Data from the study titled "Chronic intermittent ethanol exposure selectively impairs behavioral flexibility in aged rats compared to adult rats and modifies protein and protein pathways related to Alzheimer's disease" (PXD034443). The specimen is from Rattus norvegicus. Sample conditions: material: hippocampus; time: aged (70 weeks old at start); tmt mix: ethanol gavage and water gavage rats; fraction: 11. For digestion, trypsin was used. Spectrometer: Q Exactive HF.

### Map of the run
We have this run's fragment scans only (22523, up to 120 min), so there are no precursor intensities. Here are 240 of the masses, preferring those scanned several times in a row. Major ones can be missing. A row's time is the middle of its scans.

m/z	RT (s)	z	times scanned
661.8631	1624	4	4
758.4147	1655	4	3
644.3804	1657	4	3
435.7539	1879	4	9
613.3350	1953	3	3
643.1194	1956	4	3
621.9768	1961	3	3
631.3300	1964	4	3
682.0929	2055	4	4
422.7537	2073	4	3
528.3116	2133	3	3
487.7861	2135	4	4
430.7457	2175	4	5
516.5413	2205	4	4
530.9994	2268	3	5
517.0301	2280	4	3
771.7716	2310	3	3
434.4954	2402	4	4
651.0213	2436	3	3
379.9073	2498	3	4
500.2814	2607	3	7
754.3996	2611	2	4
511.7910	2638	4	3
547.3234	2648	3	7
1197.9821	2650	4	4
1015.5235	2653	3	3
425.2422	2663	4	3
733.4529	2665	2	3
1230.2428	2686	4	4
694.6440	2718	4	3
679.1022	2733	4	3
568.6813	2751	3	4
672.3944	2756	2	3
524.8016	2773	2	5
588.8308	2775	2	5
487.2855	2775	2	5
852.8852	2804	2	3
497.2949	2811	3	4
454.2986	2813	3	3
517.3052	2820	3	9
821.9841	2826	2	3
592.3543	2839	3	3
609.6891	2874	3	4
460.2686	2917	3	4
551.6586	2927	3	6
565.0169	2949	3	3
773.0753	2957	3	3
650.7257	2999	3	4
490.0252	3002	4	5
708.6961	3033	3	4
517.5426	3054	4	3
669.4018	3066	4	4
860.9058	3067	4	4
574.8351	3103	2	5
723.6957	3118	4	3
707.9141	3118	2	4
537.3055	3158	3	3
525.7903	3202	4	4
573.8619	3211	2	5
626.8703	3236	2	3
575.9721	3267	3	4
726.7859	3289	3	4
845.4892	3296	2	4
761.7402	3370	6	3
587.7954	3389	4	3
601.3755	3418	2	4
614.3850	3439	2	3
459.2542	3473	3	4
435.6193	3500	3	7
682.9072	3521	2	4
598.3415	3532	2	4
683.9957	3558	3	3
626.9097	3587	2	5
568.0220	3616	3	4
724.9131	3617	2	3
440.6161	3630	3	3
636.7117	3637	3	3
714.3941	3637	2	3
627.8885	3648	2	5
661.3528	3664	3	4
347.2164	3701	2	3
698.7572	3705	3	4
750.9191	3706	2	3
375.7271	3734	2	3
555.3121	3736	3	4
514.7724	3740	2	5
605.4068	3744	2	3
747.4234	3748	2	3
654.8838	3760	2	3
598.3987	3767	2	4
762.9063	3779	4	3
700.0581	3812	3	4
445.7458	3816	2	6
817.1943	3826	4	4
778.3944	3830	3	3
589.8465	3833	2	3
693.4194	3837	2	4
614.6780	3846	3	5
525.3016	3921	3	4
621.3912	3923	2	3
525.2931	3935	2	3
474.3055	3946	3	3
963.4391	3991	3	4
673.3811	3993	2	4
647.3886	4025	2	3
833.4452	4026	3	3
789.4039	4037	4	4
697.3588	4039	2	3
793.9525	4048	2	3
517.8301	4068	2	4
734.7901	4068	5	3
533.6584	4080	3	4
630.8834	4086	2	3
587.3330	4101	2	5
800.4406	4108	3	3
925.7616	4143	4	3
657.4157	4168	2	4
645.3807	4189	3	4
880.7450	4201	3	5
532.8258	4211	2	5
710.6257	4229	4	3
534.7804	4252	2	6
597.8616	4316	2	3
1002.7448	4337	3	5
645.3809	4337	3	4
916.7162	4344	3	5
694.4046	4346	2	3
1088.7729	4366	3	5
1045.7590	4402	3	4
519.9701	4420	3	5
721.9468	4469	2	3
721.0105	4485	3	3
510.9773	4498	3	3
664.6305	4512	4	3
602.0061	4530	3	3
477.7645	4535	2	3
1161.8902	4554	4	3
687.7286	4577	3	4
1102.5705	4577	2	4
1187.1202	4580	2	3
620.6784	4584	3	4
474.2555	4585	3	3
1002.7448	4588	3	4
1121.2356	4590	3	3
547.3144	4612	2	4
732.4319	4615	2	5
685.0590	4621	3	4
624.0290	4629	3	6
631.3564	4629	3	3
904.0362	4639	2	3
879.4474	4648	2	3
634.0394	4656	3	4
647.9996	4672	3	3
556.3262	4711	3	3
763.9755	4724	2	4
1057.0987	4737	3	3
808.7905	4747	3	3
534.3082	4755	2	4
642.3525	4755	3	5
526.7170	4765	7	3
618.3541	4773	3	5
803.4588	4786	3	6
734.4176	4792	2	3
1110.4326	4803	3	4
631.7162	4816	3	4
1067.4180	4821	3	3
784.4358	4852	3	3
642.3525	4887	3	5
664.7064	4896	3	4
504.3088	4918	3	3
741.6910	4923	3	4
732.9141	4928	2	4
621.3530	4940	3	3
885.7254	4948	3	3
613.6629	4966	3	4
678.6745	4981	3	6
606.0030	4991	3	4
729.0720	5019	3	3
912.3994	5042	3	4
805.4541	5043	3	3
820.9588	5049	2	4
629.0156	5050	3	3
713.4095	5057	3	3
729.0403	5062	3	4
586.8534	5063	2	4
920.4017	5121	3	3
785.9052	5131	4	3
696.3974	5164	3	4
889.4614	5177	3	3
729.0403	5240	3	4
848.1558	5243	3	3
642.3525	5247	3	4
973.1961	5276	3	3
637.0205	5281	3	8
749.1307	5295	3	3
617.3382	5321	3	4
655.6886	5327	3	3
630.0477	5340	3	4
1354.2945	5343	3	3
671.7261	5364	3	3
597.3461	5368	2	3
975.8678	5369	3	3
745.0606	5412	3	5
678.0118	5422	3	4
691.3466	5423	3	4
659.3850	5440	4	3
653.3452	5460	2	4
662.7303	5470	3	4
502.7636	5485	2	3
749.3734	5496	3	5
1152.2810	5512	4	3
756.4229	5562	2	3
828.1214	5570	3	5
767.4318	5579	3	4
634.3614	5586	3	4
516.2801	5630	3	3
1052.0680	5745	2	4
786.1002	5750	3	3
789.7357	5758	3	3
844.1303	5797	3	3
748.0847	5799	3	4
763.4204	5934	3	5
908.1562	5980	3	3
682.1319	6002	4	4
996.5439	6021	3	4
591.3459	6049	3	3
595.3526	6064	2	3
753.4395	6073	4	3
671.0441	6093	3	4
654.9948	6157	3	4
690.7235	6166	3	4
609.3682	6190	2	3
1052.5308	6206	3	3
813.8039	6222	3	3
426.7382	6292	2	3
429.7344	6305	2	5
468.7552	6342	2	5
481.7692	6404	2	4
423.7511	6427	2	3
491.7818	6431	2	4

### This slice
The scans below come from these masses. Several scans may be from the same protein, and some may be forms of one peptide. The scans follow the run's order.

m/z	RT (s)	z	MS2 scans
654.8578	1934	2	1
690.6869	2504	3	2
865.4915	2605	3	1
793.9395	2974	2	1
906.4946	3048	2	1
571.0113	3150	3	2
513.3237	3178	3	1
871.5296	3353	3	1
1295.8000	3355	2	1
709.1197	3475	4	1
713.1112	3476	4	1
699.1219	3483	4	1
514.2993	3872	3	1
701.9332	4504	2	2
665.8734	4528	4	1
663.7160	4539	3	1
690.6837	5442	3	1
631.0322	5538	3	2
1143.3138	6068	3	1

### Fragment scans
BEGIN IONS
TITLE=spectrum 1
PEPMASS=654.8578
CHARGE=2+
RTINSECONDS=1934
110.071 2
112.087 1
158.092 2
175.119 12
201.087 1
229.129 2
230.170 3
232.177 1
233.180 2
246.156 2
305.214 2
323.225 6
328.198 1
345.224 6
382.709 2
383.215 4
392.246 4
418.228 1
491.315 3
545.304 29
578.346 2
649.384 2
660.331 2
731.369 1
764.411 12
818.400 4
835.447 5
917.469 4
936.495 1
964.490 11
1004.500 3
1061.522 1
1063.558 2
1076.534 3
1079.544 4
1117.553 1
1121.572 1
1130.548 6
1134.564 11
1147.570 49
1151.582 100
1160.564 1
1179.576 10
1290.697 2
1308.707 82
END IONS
Assigned peaks: 175.119 = y1 +R, 246.156 = y2 +A, 345.224 = y3 +V, 545.304 = y5 +AE, 660.331 = y6 +D, 731.369 = y7 +A, 818.400 = y8 +S, 917.469 = y9 +V, 392.246 = b1 +(+304.21)-S, 491.315 = b2 +V, 578.346 = b3 +S, 649.384 = b4 +A, 764.411 = b5 +D, 835.447 = b6 +A, 964.490 = b7 +E, 1063.558 = b8 +V, 158.092 = y1-NH3, 229.129 = y2-NH3, 328.198 = y3-NH3, 936.495 = a7, 1308.707 = precursor, 112.087 = imm. R-NH3, 305.214 = tag ion
Interpretation: (+304.21)-SVSADAEVAR
Confidence: confident

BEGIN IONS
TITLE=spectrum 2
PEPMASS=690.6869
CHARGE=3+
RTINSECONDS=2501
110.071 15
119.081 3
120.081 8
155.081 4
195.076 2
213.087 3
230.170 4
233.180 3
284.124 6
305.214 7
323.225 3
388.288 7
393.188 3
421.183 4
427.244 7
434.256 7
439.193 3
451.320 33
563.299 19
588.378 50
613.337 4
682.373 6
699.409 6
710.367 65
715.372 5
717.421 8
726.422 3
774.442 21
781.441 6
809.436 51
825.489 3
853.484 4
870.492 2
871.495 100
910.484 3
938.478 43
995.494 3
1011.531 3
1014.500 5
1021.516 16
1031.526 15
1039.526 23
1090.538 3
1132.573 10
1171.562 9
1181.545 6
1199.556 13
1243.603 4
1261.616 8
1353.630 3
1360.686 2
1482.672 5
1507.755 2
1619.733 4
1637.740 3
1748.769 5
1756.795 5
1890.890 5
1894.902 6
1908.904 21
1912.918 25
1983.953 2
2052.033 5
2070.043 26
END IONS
Assigned peaks: 451.320 = y1 +K(+304.21), 588.378 = y2 +H, 717.421 = y3 +E, 774.442 = y4 +G, 871.495 = y5 +P, 1031.526 = y6 +C(+57.02), 1132.573 = y7 +T, 1261.616 = y8 +E, 1360.686 = y9 +V, 1507.755 = y10 +F, 434.256 = b1 +(+304.21)-E, 563.299 = b2 +E, 710.367 = b3 +F, 809.436 = b4 +V, 938.478 = b5 +E, 1039.526 = b6 +T, 1199.556 = b7 +C(+57.02), 1353.630 = b9 +PG, 1482.672 = b10 +E, 1619.733 = b11 +H, 699.409 = y3-H2O, 853.484 = y5-H2O, 427.244 = y5-H2O 2+, 1014.500 = y6-NH3, 1243.603 = y8-H2O, 1021.516 = b6-H2O, 1181.545 = b7-H2O, 682.373 = a3, 781.441 = a4, 910.484 = a5, 1011.531 = a6, 1171.562 = a7, 2070.043 = precursor, 155.081 = internal PG, 284.124 = internal PGE, 421.183 = internal PGEH, 110.071 = imm. H, 120.081 = imm. F, 305.214 = tag ion
Interpretation: (+304.21)-EEFVETC(+57.02)PGEHK(+304.21)
Confidence: confident

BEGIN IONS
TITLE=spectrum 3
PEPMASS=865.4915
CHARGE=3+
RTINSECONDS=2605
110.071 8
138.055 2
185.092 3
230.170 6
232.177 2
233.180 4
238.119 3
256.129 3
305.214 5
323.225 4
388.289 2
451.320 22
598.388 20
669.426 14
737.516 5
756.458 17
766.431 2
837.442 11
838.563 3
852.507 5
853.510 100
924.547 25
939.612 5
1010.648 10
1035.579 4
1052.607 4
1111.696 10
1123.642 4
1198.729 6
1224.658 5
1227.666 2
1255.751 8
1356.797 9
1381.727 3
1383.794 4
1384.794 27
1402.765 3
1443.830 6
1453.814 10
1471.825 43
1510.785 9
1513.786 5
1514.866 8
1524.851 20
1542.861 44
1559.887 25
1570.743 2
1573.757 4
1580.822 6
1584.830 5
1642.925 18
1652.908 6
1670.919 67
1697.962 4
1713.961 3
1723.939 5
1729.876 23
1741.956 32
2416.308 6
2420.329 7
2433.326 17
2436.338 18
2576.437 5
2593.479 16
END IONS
Assigned peaks: 451.320 = y1 +K(+304.21), 598.388 = y2 +F, 669.426 = y3 +A, 756.458 = y4 +S, 853.510 = y5 +P, 924.547 = y6 +A, 1052.607 = y7 +Q, 1123.642 = y8 +A, 1584.830 = y13, 737.516 = b1 +(+304.21)-K(+304.21), 838.563 = b2 +T, 939.612 = b3 +T, 1010.648 = b4 +A, 1111.696 = b5 +T, 1198.729 = b6 +S, 1255.751 = b7 +G, 1384.794 = b8 +E, 1471.825 = b9 +S, 1542.861 = b10 +A, 1670.919 = b11 +Q, 1741.956 = b12 +A, 1035.579 = y7-NH3, 1453.814 = b9-H2O, 1524.851 = b10-H2O, 1652.908 = b11-H2O, 1723.939 = b12-H2O, 1356.797 = a8, 1443.830 = a9, 1514.866 = a10, 1642.925 = a11, 1713.961 = a12, 185.092 = internal PS, 238.119 = internal APS-H2O, 256.129 = internal APS, 305.214 = tag ion
Interpretation: (+304.21)-K(+304.21)TTATSGESAQAPSAFK(+304.21)
Confidence: confident

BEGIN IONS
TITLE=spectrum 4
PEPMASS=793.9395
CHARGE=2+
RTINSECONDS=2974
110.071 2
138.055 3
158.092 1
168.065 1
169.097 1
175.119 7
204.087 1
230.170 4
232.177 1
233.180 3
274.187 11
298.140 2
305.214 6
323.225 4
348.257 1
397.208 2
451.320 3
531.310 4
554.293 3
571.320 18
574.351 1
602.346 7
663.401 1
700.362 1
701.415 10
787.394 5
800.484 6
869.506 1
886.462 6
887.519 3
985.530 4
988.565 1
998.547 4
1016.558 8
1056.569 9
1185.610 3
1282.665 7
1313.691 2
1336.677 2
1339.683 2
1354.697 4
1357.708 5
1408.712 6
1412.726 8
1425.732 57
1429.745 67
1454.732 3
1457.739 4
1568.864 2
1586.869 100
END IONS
Assigned peaks: 175.119 = y1 +R, 274.187 = y2 +V, 571.320 = y5 +PAE, 700.362 = y6 +E, 787.394 = y7 +S, 886.462 = y8 +V, 985.530 = y9 +V, 1056.569 = y10 +A, 1185.610 = y11 +E, 531.310 = b2 +(+304.21)-PE, 602.346 = b3 +A, 701.415 = b4 +V, 800.484 = b5 +V, 887.519 = b6 +S, 1016.558 = b7 +E, 1313.691 = b10 +PAE, 158.092 = y1-NH3, 554.293 = y5-NH3, 869.506 = b6-H2O, 998.547 = b7-H2O, 574.351 = a3, 988.565 = a7, 1586.869 = precursor, 298.140 = internal EPA, 397.208 = internal PAEV, 305.214 = tag ion
Interpretation: (+304.21)-PEAVVSEPAEVR
Confidence: confident

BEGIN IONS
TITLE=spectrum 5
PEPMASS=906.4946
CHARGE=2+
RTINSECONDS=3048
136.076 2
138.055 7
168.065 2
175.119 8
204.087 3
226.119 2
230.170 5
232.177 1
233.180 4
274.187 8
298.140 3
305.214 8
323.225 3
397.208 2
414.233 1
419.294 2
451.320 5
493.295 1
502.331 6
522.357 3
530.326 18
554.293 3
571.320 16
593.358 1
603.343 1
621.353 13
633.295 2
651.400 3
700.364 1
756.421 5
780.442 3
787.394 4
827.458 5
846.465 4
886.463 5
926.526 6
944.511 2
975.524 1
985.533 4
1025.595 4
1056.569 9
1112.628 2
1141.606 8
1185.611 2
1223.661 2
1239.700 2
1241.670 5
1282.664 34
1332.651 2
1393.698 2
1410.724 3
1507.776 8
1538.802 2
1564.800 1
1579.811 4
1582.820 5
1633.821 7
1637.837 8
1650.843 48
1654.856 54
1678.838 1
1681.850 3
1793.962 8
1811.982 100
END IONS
Against scan 4, this peptide measures about 225.11 Da heavier. The peaks in common include that scan's y2, y5, y6, y7, y8, y9, y10 and y11. Shifted by that mass: that scan's b2 to 756.421 (b4 here), b3 to 827.458 (b5 here), b4 to 926.526 (b6 here), b5 to 1025.595 (b7 here), b6 to 1112.628 (b8 here).
Assigned peaks: 175.119 = y1 +R, 274.187 = y2 +V, 571.320 = y5 +PAE, 700.364 = y6 +E, 787.394 = y7 +S, 886.463 = y8 +V, 985.533 = y9 +V, 1056.569 = y10 +A, 1185.611 = y11 +E, 1282.664 = y12 +P, 1410.724 = y13 +Q, 530.326 = b2 +(+304.21)-PQ, 756.421 = b4 +PE, 827.458 = b5 +A, 926.526 = b6 +V, 1025.595 = b7 +V, 1112.628 = b8 +S, 1241.670 = b9 +E, 1538.802 = b12 +PAE, 554.293 = y5-NH3, 1393.698 = y13-NH3, 1223.661 = b9-H2O, 502.331 = a2, 1811.982 = precursor, 298.140 = internal PEA, 397.208 = internal PEAV, 305.214 = tag ion
Interpretation: (+304.21)-PQPEAVVSEPAEVR
Confidence: confident

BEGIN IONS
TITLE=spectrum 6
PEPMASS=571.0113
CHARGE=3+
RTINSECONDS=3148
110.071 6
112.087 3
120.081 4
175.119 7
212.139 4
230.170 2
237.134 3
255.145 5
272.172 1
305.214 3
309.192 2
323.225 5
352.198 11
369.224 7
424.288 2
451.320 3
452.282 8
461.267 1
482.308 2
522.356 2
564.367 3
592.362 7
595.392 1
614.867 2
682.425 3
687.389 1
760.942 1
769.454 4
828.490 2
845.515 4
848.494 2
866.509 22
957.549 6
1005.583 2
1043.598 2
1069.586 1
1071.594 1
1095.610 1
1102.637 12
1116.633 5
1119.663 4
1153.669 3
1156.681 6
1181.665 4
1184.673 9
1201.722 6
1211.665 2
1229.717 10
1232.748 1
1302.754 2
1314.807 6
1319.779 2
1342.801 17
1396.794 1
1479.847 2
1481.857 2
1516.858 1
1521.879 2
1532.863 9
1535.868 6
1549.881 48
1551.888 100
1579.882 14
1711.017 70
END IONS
Assigned peaks: 175.119 = y1 +R, 272.172 = y2 +P, 369.224 = y3 +P, 482.308 = y4 +L, 595.392 = y5 +I, 682.425 = y6 +S, 769.454 = y7 +S, 866.509 = y8 +P, 1119.663 = y10 +PR, 1232.748 = y11 +L, 1319.779 = y12 +S, 592.362 = b3 +(+304.21)-SSL, 845.515 = b5 +PR, 1116.633 = b8 +PSS, 1229.717 = b9 +I, 1342.801 = b10 +L, 255.145 = y2-NH3, 352.198 = y3-NH3, 848.494 = y8-H2O, 1005.583 = y9-NH3, 1102.637 = y10-NH3, 1302.754 = y12-NH3, 461.267 = b2-H2O, 828.490 = b5-NH3, 564.367 = a3, 1201.722 = a9, 1314.807 = a10, 1711.017 = precursor, 112.087 = imm. R-NH3, 305.214 = tag ion
Interpretation: (+304.21)-SSLPRPSSILPPR
Confidence: confident

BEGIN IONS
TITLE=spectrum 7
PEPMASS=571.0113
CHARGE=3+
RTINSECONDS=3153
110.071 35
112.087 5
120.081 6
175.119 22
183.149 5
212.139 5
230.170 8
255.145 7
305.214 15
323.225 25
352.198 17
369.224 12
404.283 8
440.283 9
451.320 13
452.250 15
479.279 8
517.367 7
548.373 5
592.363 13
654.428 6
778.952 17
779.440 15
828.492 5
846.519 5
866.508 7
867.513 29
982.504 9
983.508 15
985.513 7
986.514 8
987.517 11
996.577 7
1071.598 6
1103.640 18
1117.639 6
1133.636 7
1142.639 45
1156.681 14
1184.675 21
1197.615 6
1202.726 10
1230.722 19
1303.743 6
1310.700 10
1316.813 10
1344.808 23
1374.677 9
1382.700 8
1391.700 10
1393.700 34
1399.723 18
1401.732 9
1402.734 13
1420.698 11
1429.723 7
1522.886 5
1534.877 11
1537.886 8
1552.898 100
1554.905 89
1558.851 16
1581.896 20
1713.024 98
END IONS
Same precursor as scan 6 and at about the same time. The peaks in common include scan 6's b3, y1, y3 and y8.
Assigned peaks: 175.119 = y1 +R, 369.224 = y3 +PP, 866.508 = y8, 479.279 = b2 +(+304.21)-SS, 592.363 = b3 +L, 255.145 = y2-NH3, 352.198 = y3-NH3, 828.492 = b5-NH3, 112.087 = imm. R-NH3, 305.214 = tag ion
Interpretation: (+304.21)-SSLPRPSSILPPR
Confidence: probable

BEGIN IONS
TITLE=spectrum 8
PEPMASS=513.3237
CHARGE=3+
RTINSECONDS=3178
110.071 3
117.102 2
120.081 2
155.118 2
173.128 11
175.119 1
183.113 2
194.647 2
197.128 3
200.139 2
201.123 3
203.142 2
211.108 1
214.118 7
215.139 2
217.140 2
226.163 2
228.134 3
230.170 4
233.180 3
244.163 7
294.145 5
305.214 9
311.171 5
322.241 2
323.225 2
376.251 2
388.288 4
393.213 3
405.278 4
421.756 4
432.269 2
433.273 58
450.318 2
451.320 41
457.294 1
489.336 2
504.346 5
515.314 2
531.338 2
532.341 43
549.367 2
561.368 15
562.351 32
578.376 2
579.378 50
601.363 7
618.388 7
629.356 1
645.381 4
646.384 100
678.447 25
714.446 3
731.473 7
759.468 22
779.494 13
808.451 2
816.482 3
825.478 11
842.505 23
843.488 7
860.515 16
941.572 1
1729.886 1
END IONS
Assigned peaks: 451.320 = y1 +K(+304.21), 226.163 = y1 2+, 579.378 = y2 +Q, 678.447 = y3 +V, 779.494 = y4 +T, 433.273 = b1 +(+304.21)-Q, 532.341 = b2 +V, 646.384 = b3 +N, 759.468 = b4 +I, 860.515 = b5 +T, 561.368 = y2-H2O, 562.351 = y2-NH3, 515.314 = b2-NH3, 629.356 = b3-NH3, 842.505 = b5-H2O, 843.488 = b5-NH3, 941.572 = b6-H2O, 405.278 = a1, 504.346 = a2, 618.388 = a3, 731.473 = a4, 173.128 = internal TV-CO, 183.113 = internal TV-H2O, 197.128 = internal IT-H2O, 200.139 = internal NI-CO, 201.123 = internal TV, 214.118 = internal VN, 215.139 = internal IT, 228.134 = internal NI, 305.214 = tag ion
Interpretation: (+304.21)-QVNITVQK(+304.21)
Confidence: confident

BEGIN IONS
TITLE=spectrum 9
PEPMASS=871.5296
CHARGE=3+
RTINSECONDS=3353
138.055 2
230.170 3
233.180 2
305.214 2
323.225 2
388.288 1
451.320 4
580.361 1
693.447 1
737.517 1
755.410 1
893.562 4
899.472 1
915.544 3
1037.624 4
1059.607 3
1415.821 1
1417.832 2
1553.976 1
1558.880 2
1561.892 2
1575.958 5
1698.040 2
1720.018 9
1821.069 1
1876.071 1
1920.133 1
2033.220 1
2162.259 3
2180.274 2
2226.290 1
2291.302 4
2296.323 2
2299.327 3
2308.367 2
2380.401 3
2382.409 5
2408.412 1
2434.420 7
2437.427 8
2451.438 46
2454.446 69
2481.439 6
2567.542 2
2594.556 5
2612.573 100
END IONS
Assigned peaks: 451.320 = y1 +K(+304.21), 580.361 = y2 +E, 693.447 = y3 +L, 893.562 = y5 +TV, 1553.976 = y8 +K(+304.21)LD, 1876.071 = y11 +AND(+21.98), 737.517 = b1 +(+304.21)-K(+304.21), 1059.607 = b4 +AND(+21.98), 1720.018 = b7 +K(+304.21)LD, 1821.069 = b8 +T, 1920.133 = b9 +V, 2033.220 = b10 +L, 2162.259 = b11 +E, 2612.573 = precursor, 305.214 = tag ion
Interpretation: (+304.21)-K(+304.21)ANDK(+304.21)LDTVLEK(+304.21) and a sodium ion in place of a proton (+21.982 Da), position not fixed by the fragments
Confidence: possible

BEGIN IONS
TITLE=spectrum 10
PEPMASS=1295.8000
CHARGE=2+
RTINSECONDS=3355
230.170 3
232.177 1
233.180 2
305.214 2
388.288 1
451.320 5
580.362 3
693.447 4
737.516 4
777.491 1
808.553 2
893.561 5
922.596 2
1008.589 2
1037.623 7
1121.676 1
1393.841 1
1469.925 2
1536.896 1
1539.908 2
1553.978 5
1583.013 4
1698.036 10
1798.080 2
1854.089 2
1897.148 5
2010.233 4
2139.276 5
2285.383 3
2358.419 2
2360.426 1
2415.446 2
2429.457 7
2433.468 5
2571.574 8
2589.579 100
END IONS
Assigned peaks: 451.320 = y1 +K(+304.21), 580.362 = y2 +E, 693.447 = y3 +L, 893.561 = y5 +TV, 1008.589 = y6 +D, 1121.676 = y7 +L, 1553.978 = y8 +K(+304.21), 777.491 = y8 2+, 1854.089 = y11 +AND, 737.516 = b1 +(+304.21)-K(+304.21), 808.553 = b2 +A, 922.596 = b3 +N, 1037.623 = b4 +D, 1469.925 = b5 +K(+304.21), 1583.013 = b6 +L, 1698.036 = b7 +D, 305.214 = tag ion
Interpretation: (+304.21)-K(+304.21)ANDK(+304.21)LDTVLEK(+304.21)
Confidence: confident

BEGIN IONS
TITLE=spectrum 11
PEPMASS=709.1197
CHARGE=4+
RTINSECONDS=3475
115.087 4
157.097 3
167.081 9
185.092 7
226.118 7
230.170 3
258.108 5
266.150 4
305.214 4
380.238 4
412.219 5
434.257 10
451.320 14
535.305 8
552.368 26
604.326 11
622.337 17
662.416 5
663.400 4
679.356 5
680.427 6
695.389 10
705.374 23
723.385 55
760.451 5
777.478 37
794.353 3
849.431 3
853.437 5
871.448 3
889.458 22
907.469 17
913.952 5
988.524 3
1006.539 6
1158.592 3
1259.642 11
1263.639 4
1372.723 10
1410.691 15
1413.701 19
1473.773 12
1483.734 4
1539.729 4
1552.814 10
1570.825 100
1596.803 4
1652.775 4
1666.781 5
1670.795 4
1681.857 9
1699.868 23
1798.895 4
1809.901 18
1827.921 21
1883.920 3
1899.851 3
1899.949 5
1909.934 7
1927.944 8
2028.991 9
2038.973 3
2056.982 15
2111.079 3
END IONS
Assigned peaks: 451.320 = y1 +K(+304.21), 552.368 = y2 +T, 680.427 = y3 +Q, 777.478 = y4 +P, 1158.592 = y7 +E(+21.98)TE, 1259.642 = y8 +T, 1372.723 = y9 +L, 1473.773 = y10 +T, 1570.825 = y11 +P, 1699.868 = y12 +E, 1827.921 = y13 +Q, 2111.079 = y16 +PSV, 434.257 = b1 +(+304.21)-E, 535.305 = b2 +T, 622.337 = b3 +S, 723.385 = b4 +T, 907.469 = b6 +PS, 1006.539 = b7 +V, 1263.639 = b9 +QE, 1927.944 = b15, 2056.982 = b16 +E, 662.416 = y3-H2O, 663.400 = y3-NH3, 760.451 = y4-NH3, 380.238 = y4-H2O 2+, 1552.814 = y11-H2O, 1681.857 = y12-H2O, 604.326 = b3-H2O, 705.374 = b4-H2O, 889.458 = b6-H2O, 988.524 = b7-H2O, 1909.934 = b15-H2O, 2038.973 = b16-H2O, 695.389 = a4, 1899.949 = a15, 2028.991 = a16, 157.097 = internal PS-CO, 167.081 = internal PS-H2O, 185.092 = internal PS, 226.118 = internal PQ, 258.108 = internal QE, 412.219 = internal PSVQ, 305.214 = tag ion
Interpretation: (+304.21)-ETSTPSVQEPTLTETEPQTK(+304.21) with a sodium ion in place of a proton (+21.982 Da); the site is not settled
Confidence: probable

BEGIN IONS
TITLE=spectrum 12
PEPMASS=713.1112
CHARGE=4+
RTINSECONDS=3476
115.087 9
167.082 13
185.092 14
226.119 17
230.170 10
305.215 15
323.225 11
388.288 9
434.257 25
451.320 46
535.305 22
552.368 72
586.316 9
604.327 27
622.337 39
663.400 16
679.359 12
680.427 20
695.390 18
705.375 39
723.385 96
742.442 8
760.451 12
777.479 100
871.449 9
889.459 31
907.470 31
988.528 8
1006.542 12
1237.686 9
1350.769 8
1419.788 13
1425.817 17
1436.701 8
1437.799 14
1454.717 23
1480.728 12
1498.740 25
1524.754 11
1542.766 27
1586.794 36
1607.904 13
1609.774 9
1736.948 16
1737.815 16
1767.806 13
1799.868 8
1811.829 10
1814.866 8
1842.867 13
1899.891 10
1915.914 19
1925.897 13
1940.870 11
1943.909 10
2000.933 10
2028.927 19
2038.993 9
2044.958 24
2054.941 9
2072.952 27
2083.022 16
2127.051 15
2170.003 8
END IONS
Compared with scan 11, the neutral mass is about 15.97 Da heavier. The peaks in common include scan 11's b3, b4, b6, b7, y1, y2, y3 and y4. Shifted by that mass: scan 11's b15 to 1943.909, b16 to 2072.952, y11 to 1586.794, y16 to 2127.051.
Assigned peaks: 451.320 = y1 +K(+304.21), 552.368 = y2 +T, 680.427 = y3 +Q, 777.479 = y4 +P, 1586.794 = y11, 2127.051 = y16, 434.257 = b1 +(+304.21)-E, 535.305 = b2 +T, 622.337 = b3 +S, 723.385 = b4 +T, 907.470 = b6 +PS, 1006.542 = b7 +V, 1842.867 = b14, 1943.909 = b15 +T, 2072.952 = b16 +E, 2170.003 = b17 +P, 663.400 = y3-NH3, 760.451 = y4-NH3, 604.327 = b3-H2O, 705.375 = b4-H2O, 889.459 = b6-H2O, 988.528 = b7-H2O, 1925.897 = b15-H2O, 2054.941 = b16-H2O, 695.390 = a4, 1814.866 = a14, 1915.914 = a15, 2044.958 = a16, 167.082 = internal PS-H2O, 185.092 = internal PS, 226.119 = internal PQ, 305.215 = tag ion
Interpretation: (+304.21)-ETSTPSVQEPTLTETEPQTK(+304.21), carrying a calcium ion in place of two protons (+37.947 Da) at an undetermined site
Confidence: probable

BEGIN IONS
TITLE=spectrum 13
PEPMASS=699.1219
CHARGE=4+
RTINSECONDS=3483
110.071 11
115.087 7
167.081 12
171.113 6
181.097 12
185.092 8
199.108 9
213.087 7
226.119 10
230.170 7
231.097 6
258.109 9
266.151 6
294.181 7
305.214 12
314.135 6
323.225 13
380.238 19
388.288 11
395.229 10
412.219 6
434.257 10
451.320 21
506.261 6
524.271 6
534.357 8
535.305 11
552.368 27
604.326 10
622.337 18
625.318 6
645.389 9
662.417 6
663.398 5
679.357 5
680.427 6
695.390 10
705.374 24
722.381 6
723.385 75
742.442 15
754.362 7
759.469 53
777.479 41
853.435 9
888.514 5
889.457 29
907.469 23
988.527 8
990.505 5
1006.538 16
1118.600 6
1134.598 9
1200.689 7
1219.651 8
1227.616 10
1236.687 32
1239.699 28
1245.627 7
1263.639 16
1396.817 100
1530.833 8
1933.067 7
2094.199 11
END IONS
Assigned peaks: none
Interpretation: unidentified

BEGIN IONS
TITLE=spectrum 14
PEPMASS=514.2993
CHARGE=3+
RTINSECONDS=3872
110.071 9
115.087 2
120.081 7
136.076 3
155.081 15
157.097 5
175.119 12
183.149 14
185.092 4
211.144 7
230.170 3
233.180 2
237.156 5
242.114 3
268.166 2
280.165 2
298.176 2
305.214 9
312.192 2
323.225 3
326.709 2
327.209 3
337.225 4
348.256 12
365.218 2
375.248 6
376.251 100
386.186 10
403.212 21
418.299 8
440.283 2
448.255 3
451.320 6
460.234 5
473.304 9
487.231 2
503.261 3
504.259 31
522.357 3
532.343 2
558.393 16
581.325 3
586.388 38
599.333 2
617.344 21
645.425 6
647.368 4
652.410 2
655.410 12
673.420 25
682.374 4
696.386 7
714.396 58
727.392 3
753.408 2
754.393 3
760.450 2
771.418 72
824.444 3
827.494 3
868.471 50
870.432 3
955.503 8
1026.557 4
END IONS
Assigned peaks: 175.119 = y1 +R, 403.212 = y3 +PM, 504.259 = y4 +T, 617.344 = y5 +L, 714.396 = y6 +P, 771.418 = y7 +G, 868.471 = y8 +P, 955.503 = y9 +S, 376.251 = b1 +(+304.21)-A, 473.304 = b2 +P, 586.388 = b3 +I, 673.420 = b4 +S, 827.494 = b6 +PG, 386.186 = y3-NH3, 487.231 = y4-NH3, 599.333 = y5-H2O, 696.386 = y6-H2O, 753.408 = y7-H2O, 754.393 = y7-NH3, 655.410 = b4-H2O, 348.256 = a1, 558.393 = a3, 645.425 = a4, 155.081 = internal PG, 157.097 = internal SP-CO, 183.149 = internal PI-CO, 185.092 = internal SP, 211.144 = internal PI, 242.114 = internal SPG, 268.166 = internal GPL, 280.165 = internal PIS-H2O, 298.176 = internal PIS, 312.192 = internal PLT, 365.218 = internal PGPL, 305.214 = tag ion
Interpretation: (+304.21)-APISPGPLTPMR
Confidence: confident

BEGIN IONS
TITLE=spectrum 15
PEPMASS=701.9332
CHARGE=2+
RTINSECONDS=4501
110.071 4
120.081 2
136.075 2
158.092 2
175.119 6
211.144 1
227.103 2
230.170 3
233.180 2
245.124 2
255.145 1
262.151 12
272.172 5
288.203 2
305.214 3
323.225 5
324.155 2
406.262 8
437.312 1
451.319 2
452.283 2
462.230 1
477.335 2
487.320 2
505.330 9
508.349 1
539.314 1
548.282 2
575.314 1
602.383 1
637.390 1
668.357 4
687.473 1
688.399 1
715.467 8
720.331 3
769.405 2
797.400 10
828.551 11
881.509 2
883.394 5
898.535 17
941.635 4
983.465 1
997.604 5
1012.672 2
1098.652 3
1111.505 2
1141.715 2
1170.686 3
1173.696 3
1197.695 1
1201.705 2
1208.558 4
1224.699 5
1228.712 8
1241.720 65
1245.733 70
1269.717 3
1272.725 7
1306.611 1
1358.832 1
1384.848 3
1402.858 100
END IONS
Assigned peaks: 175.119 = y1 +R, 262.151 = y2 +S, 462.230 = y4 +AE, 575.314 = y5 +L, 688.399 = y6 +L, 898.535 = y8 +PL, 997.604 = y9 +V, 406.262 = b1 +(+304.21)-T, 505.330 = b2 +V, 602.383 = b3 +P, 715.467 = b4 +L, 828.551 = b5 +L, 941.635 = b6 +L, 1012.672 = b7 +A, 1141.715 = b8 +E, 158.092 = y1-NH3, 245.124 = y2-NH3, 881.509 = y8-NH3, 487.320 = b2-H2O, 477.335 = a2, 687.473 = a4, 1402.858 = precursor, 437.312 = internal PLLL, 508.349 = internal PLLLA, 637.390 = internal PLLLAE, 305.214 = tag ion
Interpretation: (+304.21)-TVPLLLAESR
Confidence: confident

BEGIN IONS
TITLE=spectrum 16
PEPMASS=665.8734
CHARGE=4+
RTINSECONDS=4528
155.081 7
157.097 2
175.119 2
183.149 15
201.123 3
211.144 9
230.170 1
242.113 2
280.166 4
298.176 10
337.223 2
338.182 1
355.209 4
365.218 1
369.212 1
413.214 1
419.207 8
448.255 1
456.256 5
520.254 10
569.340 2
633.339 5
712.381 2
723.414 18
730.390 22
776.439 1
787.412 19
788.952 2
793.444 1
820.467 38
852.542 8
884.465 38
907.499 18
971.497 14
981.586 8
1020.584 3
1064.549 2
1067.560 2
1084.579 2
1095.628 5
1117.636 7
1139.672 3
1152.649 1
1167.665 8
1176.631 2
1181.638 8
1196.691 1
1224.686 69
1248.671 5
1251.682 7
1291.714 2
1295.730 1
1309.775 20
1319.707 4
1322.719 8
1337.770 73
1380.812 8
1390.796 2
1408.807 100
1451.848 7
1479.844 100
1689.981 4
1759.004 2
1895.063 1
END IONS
Assigned peaks: 175.119 = y1 +R, 419.207 = y3 +PM(+15.99), 520.254 = y4 +T, 633.339 = y5 +L, 730.390 = y6 +P, 787.412 = y7 +G, 884.465 = y8 +P, 971.497 = y9 +S, 1084.579 = y10 +I, 1181.638 = y11 +P, 852.542 = b2 +(+304.21)-K(+304.21)D, 981.586 = b3 +E, 1167.665 = b4 +W, 1224.686 = b5 +G, 1337.770 = b6 +L, 1408.807 = b7 +A, 1479.844 = b8 +A, 788.952 = b9 2+ +P, 1689.981 = b10 +I, 355.209 = y3-CH4SO, 456.256 = y4-CH4SO, 569.340 = y5-CH4SO, 712.381 = y6-H2O, 723.414 = y7-CH4SO, 820.467 = y8-CH4SO, 907.499 = y9-CH4SO, 1020.584 = y10-CH4SO, 1067.560 = y10-NH3, 1117.636 = y11-CH4SO, 1390.796 = b7-H2O, 1759.004 = b11-H2O, 1139.672 = a4, 1196.691 = a5, 1309.775 = a6, 1380.812 = a7, 1451.848 = a8, 155.081 = internal PG, 183.149 = internal PI-CO, 201.123 = internal IS, 211.144 = internal PI, 242.113 = internal SPG, 280.166 = internal PIS-H2O, 298.176 = internal PIS, 365.218 = internal PGPL, 369.212 = internal APIS
Interpretation: (+304.21)-K(+304.21)DEWGLAAPISPGPLTPM(+15.99)R
Confidence: confident

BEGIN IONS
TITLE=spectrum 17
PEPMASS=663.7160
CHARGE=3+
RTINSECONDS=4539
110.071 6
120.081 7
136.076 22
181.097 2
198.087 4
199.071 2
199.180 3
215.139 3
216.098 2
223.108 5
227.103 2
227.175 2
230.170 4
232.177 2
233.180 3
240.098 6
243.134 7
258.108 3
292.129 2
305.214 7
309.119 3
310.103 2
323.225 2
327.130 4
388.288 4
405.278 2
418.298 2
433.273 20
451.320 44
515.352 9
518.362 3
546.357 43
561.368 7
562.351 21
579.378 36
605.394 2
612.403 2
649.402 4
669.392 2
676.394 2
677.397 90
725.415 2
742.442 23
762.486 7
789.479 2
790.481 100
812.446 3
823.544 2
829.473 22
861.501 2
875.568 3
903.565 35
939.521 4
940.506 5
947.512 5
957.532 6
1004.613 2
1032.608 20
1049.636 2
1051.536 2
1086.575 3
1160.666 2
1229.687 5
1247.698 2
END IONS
Assigned peaks: 451.320 = y1 +K(+304.21), 579.378 = y2 +Q, 742.442 = y3 +Y, 829.473 = y4 +S, 957.532 = y5 +Q, 1086.575 = y6 +E, 433.273 = b1 +(+304.21)-Q, 546.357 = b2 +I, 677.397 = b3 +M, 790.481 = b4 +L, 903.565 = b5 +L, 1032.608 = b6 +E, 1160.666 = b7 +Q, 1247.698 = b8 +S, 561.368 = y2-H2O, 562.351 = y2-NH3, 725.415 = y3-NH3, 812.446 = y4-NH3, 939.521 = y5-H2O, 940.506 = y5-NH3, 1229.687 = b8-H2O, 405.278 = a1, 518.362 = a2, 649.402 = a3, 762.486 = a4, 875.568 = a5, 1004.613 = a6, 198.087 = internal QS-H2O, 199.180 = internal LL-CO, 215.139 = internal LE-CO, 216.098 = internal QS, 227.175 = internal LL, 240.098 = internal EQ-H2O, 243.134 = internal LE, 258.108 = internal EQ, 292.129 = internal YQ, 136.076 = imm. Y, 305.214 = tag ion
Interpretation: (+304.21)-QIMLLEQSYQK(+304.21)
Confidence: confident

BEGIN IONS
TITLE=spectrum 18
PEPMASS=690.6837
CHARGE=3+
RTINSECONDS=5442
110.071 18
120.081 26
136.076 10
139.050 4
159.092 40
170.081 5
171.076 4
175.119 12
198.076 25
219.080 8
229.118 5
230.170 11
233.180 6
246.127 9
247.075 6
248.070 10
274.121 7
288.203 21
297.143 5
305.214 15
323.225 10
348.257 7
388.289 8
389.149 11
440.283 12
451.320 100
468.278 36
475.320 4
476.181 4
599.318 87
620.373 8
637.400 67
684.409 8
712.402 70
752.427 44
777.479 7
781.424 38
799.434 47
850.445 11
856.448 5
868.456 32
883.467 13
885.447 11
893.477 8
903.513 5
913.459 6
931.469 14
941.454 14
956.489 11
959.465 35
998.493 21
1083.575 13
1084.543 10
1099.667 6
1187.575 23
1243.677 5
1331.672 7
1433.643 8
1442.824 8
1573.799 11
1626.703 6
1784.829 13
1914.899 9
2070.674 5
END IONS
Assigned peaks: 451.320 = y1 +K(+304.21), 637.400 = y2 +W, 752.427 = y3 +D, 883.467 = y4 +M, 998.493 = y5 +D, 468.278 = b1 +(+304.21)-Y, 599.318 = b2 +M, 712.402 = b3 +L, 799.434 = b4 +S, 959.465 = b5 +C(+57.02), 1187.575 = b7 +ID, 1433.643 = b9 +MD, 620.373 = y2-NH3, 781.424 = b4-H2O, 941.454 = b5-H2O, 440.283 = a1, 684.409 = a3, 931.469 = a5, 219.080 = internal DM-CO, 229.118 = internal ID, 246.127 = internal C(+57.02)I-CO, 247.075 = internal DM, 248.070 = internal SC(+57.02), 274.121 = internal C(+57.02)I, 389.149 = internal C(+57.02)ID, 476.181 = internal SC(+57.02)ID, 136.076 = imm. Y, 159.092 = imm. W, 305.214 = tag ion
Interpretation: (+304.21)-YMLSC(+57.02)IDMDWK(+304.21)
Confidence: confident

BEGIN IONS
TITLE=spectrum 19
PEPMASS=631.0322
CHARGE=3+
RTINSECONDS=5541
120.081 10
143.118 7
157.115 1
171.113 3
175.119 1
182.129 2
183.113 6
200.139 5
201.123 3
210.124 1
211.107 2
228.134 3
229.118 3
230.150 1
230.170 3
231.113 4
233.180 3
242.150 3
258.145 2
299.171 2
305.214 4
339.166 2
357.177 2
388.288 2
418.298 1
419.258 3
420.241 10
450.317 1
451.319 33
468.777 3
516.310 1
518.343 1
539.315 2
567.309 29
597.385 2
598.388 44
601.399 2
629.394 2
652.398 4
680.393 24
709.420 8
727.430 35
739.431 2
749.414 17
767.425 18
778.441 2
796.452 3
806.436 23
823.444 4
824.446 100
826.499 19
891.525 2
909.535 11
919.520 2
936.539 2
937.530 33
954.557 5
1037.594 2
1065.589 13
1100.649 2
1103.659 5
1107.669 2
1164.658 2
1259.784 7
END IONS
Assigned peaks: 451.319 = y1 +K(+304.21), 598.388 = y2 +F, 727.430 = y3 +E, 826.499 = y4 +V, 954.557 = y5 +Q, 420.241 = b1 +(+304.21)-D, 567.309 = b2 +F, 680.393 = b3 +L, 767.425 = b4 +S, 824.446 = b5 +G, 937.530 = b6 +I, 1065.589 = b7 +Q, 1164.658 = b8 +V, 709.420 = y3-H2O, 936.539 = y5-H2O, 468.777 = y5-H2O 2+, 749.414 = b4-H2O, 806.436 = b5-H2O, 919.520 = b6-H2O, 539.315 = a2, 652.398 = a3, 739.431 = a4, 796.452 = a5, 909.535 = a6, 1037.594 = a7, 143.118 = internal GI-CO, 171.113 = internal GI, 183.113 = internal LS-H2O, 200.139 = internal QV-CO, 201.123 = internal LS, 211.107 = internal VE-H2O, 228.134 = internal QV, 229.118 = internal VE, 242.150 = internal IQ, 258.145 = internal LSG, 299.171 = internal GIQ, 339.166 = internal QVE-H2O, 357.177 = internal QVE, 120.081 = imm. F, 305.214 = tag ion
Interpretation: (+304.21)-DFLSGIQVEFK(+304.21)
Confidence: confident

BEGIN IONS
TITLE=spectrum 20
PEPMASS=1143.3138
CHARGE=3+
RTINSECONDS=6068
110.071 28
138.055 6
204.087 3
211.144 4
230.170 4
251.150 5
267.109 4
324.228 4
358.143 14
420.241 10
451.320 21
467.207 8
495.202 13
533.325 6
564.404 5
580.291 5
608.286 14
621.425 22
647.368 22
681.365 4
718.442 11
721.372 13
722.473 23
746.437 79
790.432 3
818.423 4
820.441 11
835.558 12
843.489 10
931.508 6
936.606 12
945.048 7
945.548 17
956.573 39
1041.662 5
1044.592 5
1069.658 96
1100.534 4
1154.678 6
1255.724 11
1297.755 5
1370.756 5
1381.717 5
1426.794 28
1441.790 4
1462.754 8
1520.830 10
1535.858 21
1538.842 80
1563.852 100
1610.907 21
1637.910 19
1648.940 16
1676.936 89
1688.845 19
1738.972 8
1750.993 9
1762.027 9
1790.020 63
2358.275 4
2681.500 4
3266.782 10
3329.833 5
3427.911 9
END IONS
Assigned peaks: 451.320 = y1 +K(+304.21), 564.404 = y2 +L, 621.425 = y3 +G, 722.473 = y4 +T, 835.558 = y5 +L, 936.606 = y6 +T, 1154.678 = y8 +SM, 1255.724 = y9 +T, 1370.756 = y10 +D, 1441.790 = y11 +A, 1538.842 = y12 +P, 1637.910 = y13 +V, 1750.993 = y14 +I, 2358.275 = y19, 2681.500 = y22 +PLL, 420.241 = b1 +(+304.21)-D, 533.325 = b2 +I, 647.368 = b3 +N, 746.437 = b4 +V, 843.489 = b5 +P, 956.573 = b6 +L, 1069.658 = b7 +L, 1297.755 = b9 +PM, 1426.794 = b10 +E, 1563.852 = b11 +H, 1676.936 = b12 +L, 1790.020 = b13 +I, 945.048 = b14 2+ +V, 1520.830 = y12-H2O, 718.442 = a4, 1041.662 = a7, 1535.858 = a11, 1648.940 = a12, 1762.027 = a13, 211.144 = internal PL, 251.150 = internal HL, 267.109 = internal EH, 324.228 = internal PLL, 358.143 = internal PME, 495.202 = internal PMEH, 608.286 = internal PMEHL, 681.365 = internal PLLPME, 721.372 = internal PMEHLI, 110.071 = imm. H, 945.548 = b14 2+ iso1
Interpretation: (+304.21)-DINVPLLPMEHLIVPADTSMTLTGLK(+304.21) as its M+1 isotope
Confidence: confident

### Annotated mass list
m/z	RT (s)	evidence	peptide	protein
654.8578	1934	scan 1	(+304.21)-SVSADAEVAR	Map2
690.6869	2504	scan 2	(+304.21)-EEFVETC(+57.02)PGEHK(+304.21)	Map2
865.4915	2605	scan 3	(+304.21)-K(+304.21)TTATSGESAQAPSAFK(+304.21)	Map2
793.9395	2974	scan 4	(+304.21)-PEAVVSEPAEVR	Map2
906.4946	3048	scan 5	(+304.21)-PQPEAVVSEPAEVR	Map2
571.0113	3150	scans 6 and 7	(+304.21)-SSLPRPSSILPPR	Map2
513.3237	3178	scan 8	(+304.21)-QVNITVQK(+304.21)	Hacd3
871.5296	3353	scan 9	(+304.21)-K(+304.21)ANDK(+304.21)LDTVLEK(+304.21) with a sodium ion in place of a proton (+21.982 Da) (unlocalised) (only a guess)	Map2, if the peptide is right
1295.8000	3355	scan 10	(+304.21)-K(+304.21)ANDK(+304.21)LDTVLEK(+304.21)	Map2
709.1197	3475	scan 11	(+304.21)-ETSTPSVQEPTLTETEPQTK(+304.21) + a sodium ion in place of a proton (+21.982 Da) (site open)	Map2
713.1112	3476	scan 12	(+304.21)-ETSTPSVQEPTLTETEPQTK(+304.21) and a calcium ion in place of two protons (+37.947 Da), position not fixed by the fragments	Map2
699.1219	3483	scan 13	unassigned	-
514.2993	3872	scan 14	(+304.21)-APISPGPLTPMR	Map2
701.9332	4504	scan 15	(+304.21)-TVPLLLAESR	Vps13c
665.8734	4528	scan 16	(+304.21)-K(+304.21)DEWGLAAPISPGPLTPM(+15.99)R	Map2
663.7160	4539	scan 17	(+304.21)-QIMLLEQSYQK(+304.21)	Vps13c
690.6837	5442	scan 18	(+304.21)-YMLSC(+57.02)IDMDWK(+304.21)	Hacd3
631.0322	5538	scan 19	(+304.21)-DFLSGIQVEFK(+304.21)	Vps13c
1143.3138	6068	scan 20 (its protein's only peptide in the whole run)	(+304.21)-DINVPLLPMEHLIVPADTSMTLTGLK(+304.21) as its M+1 isotope	Ptprd (rests on one peptide)

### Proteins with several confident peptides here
- Scans 1, 2, 3, 4, 5, 6, 7, 10, 11, 12, 14 and 16: 10 peptides of Microtubule-associated protein 2 (Map2, P15146). These scans cover residues 275-293, 422-441, 825-834, 958-969, 1227-1240, 1274-1285, 1512-1528 and 1546-1558 of its 1861 residues. Scan 9 may belong here too.
- Scans 8 and 18: 2 peptides of Very-long-chain (3R)-3-hydroxyacyl-CoA dehydratase (Hacd3, A6J5D7). These scans cover residues 77-84 and 262-272 of its 362 residues.
- Scans 15, 17 and 19: 3 peptides of Vacuolar protein sorting 13 homolog C (Vps13c, A0A8I5ZMR7). These scans cover residues 2267-2276, 3106-3116 and 3154-3164 of its 3718 residues.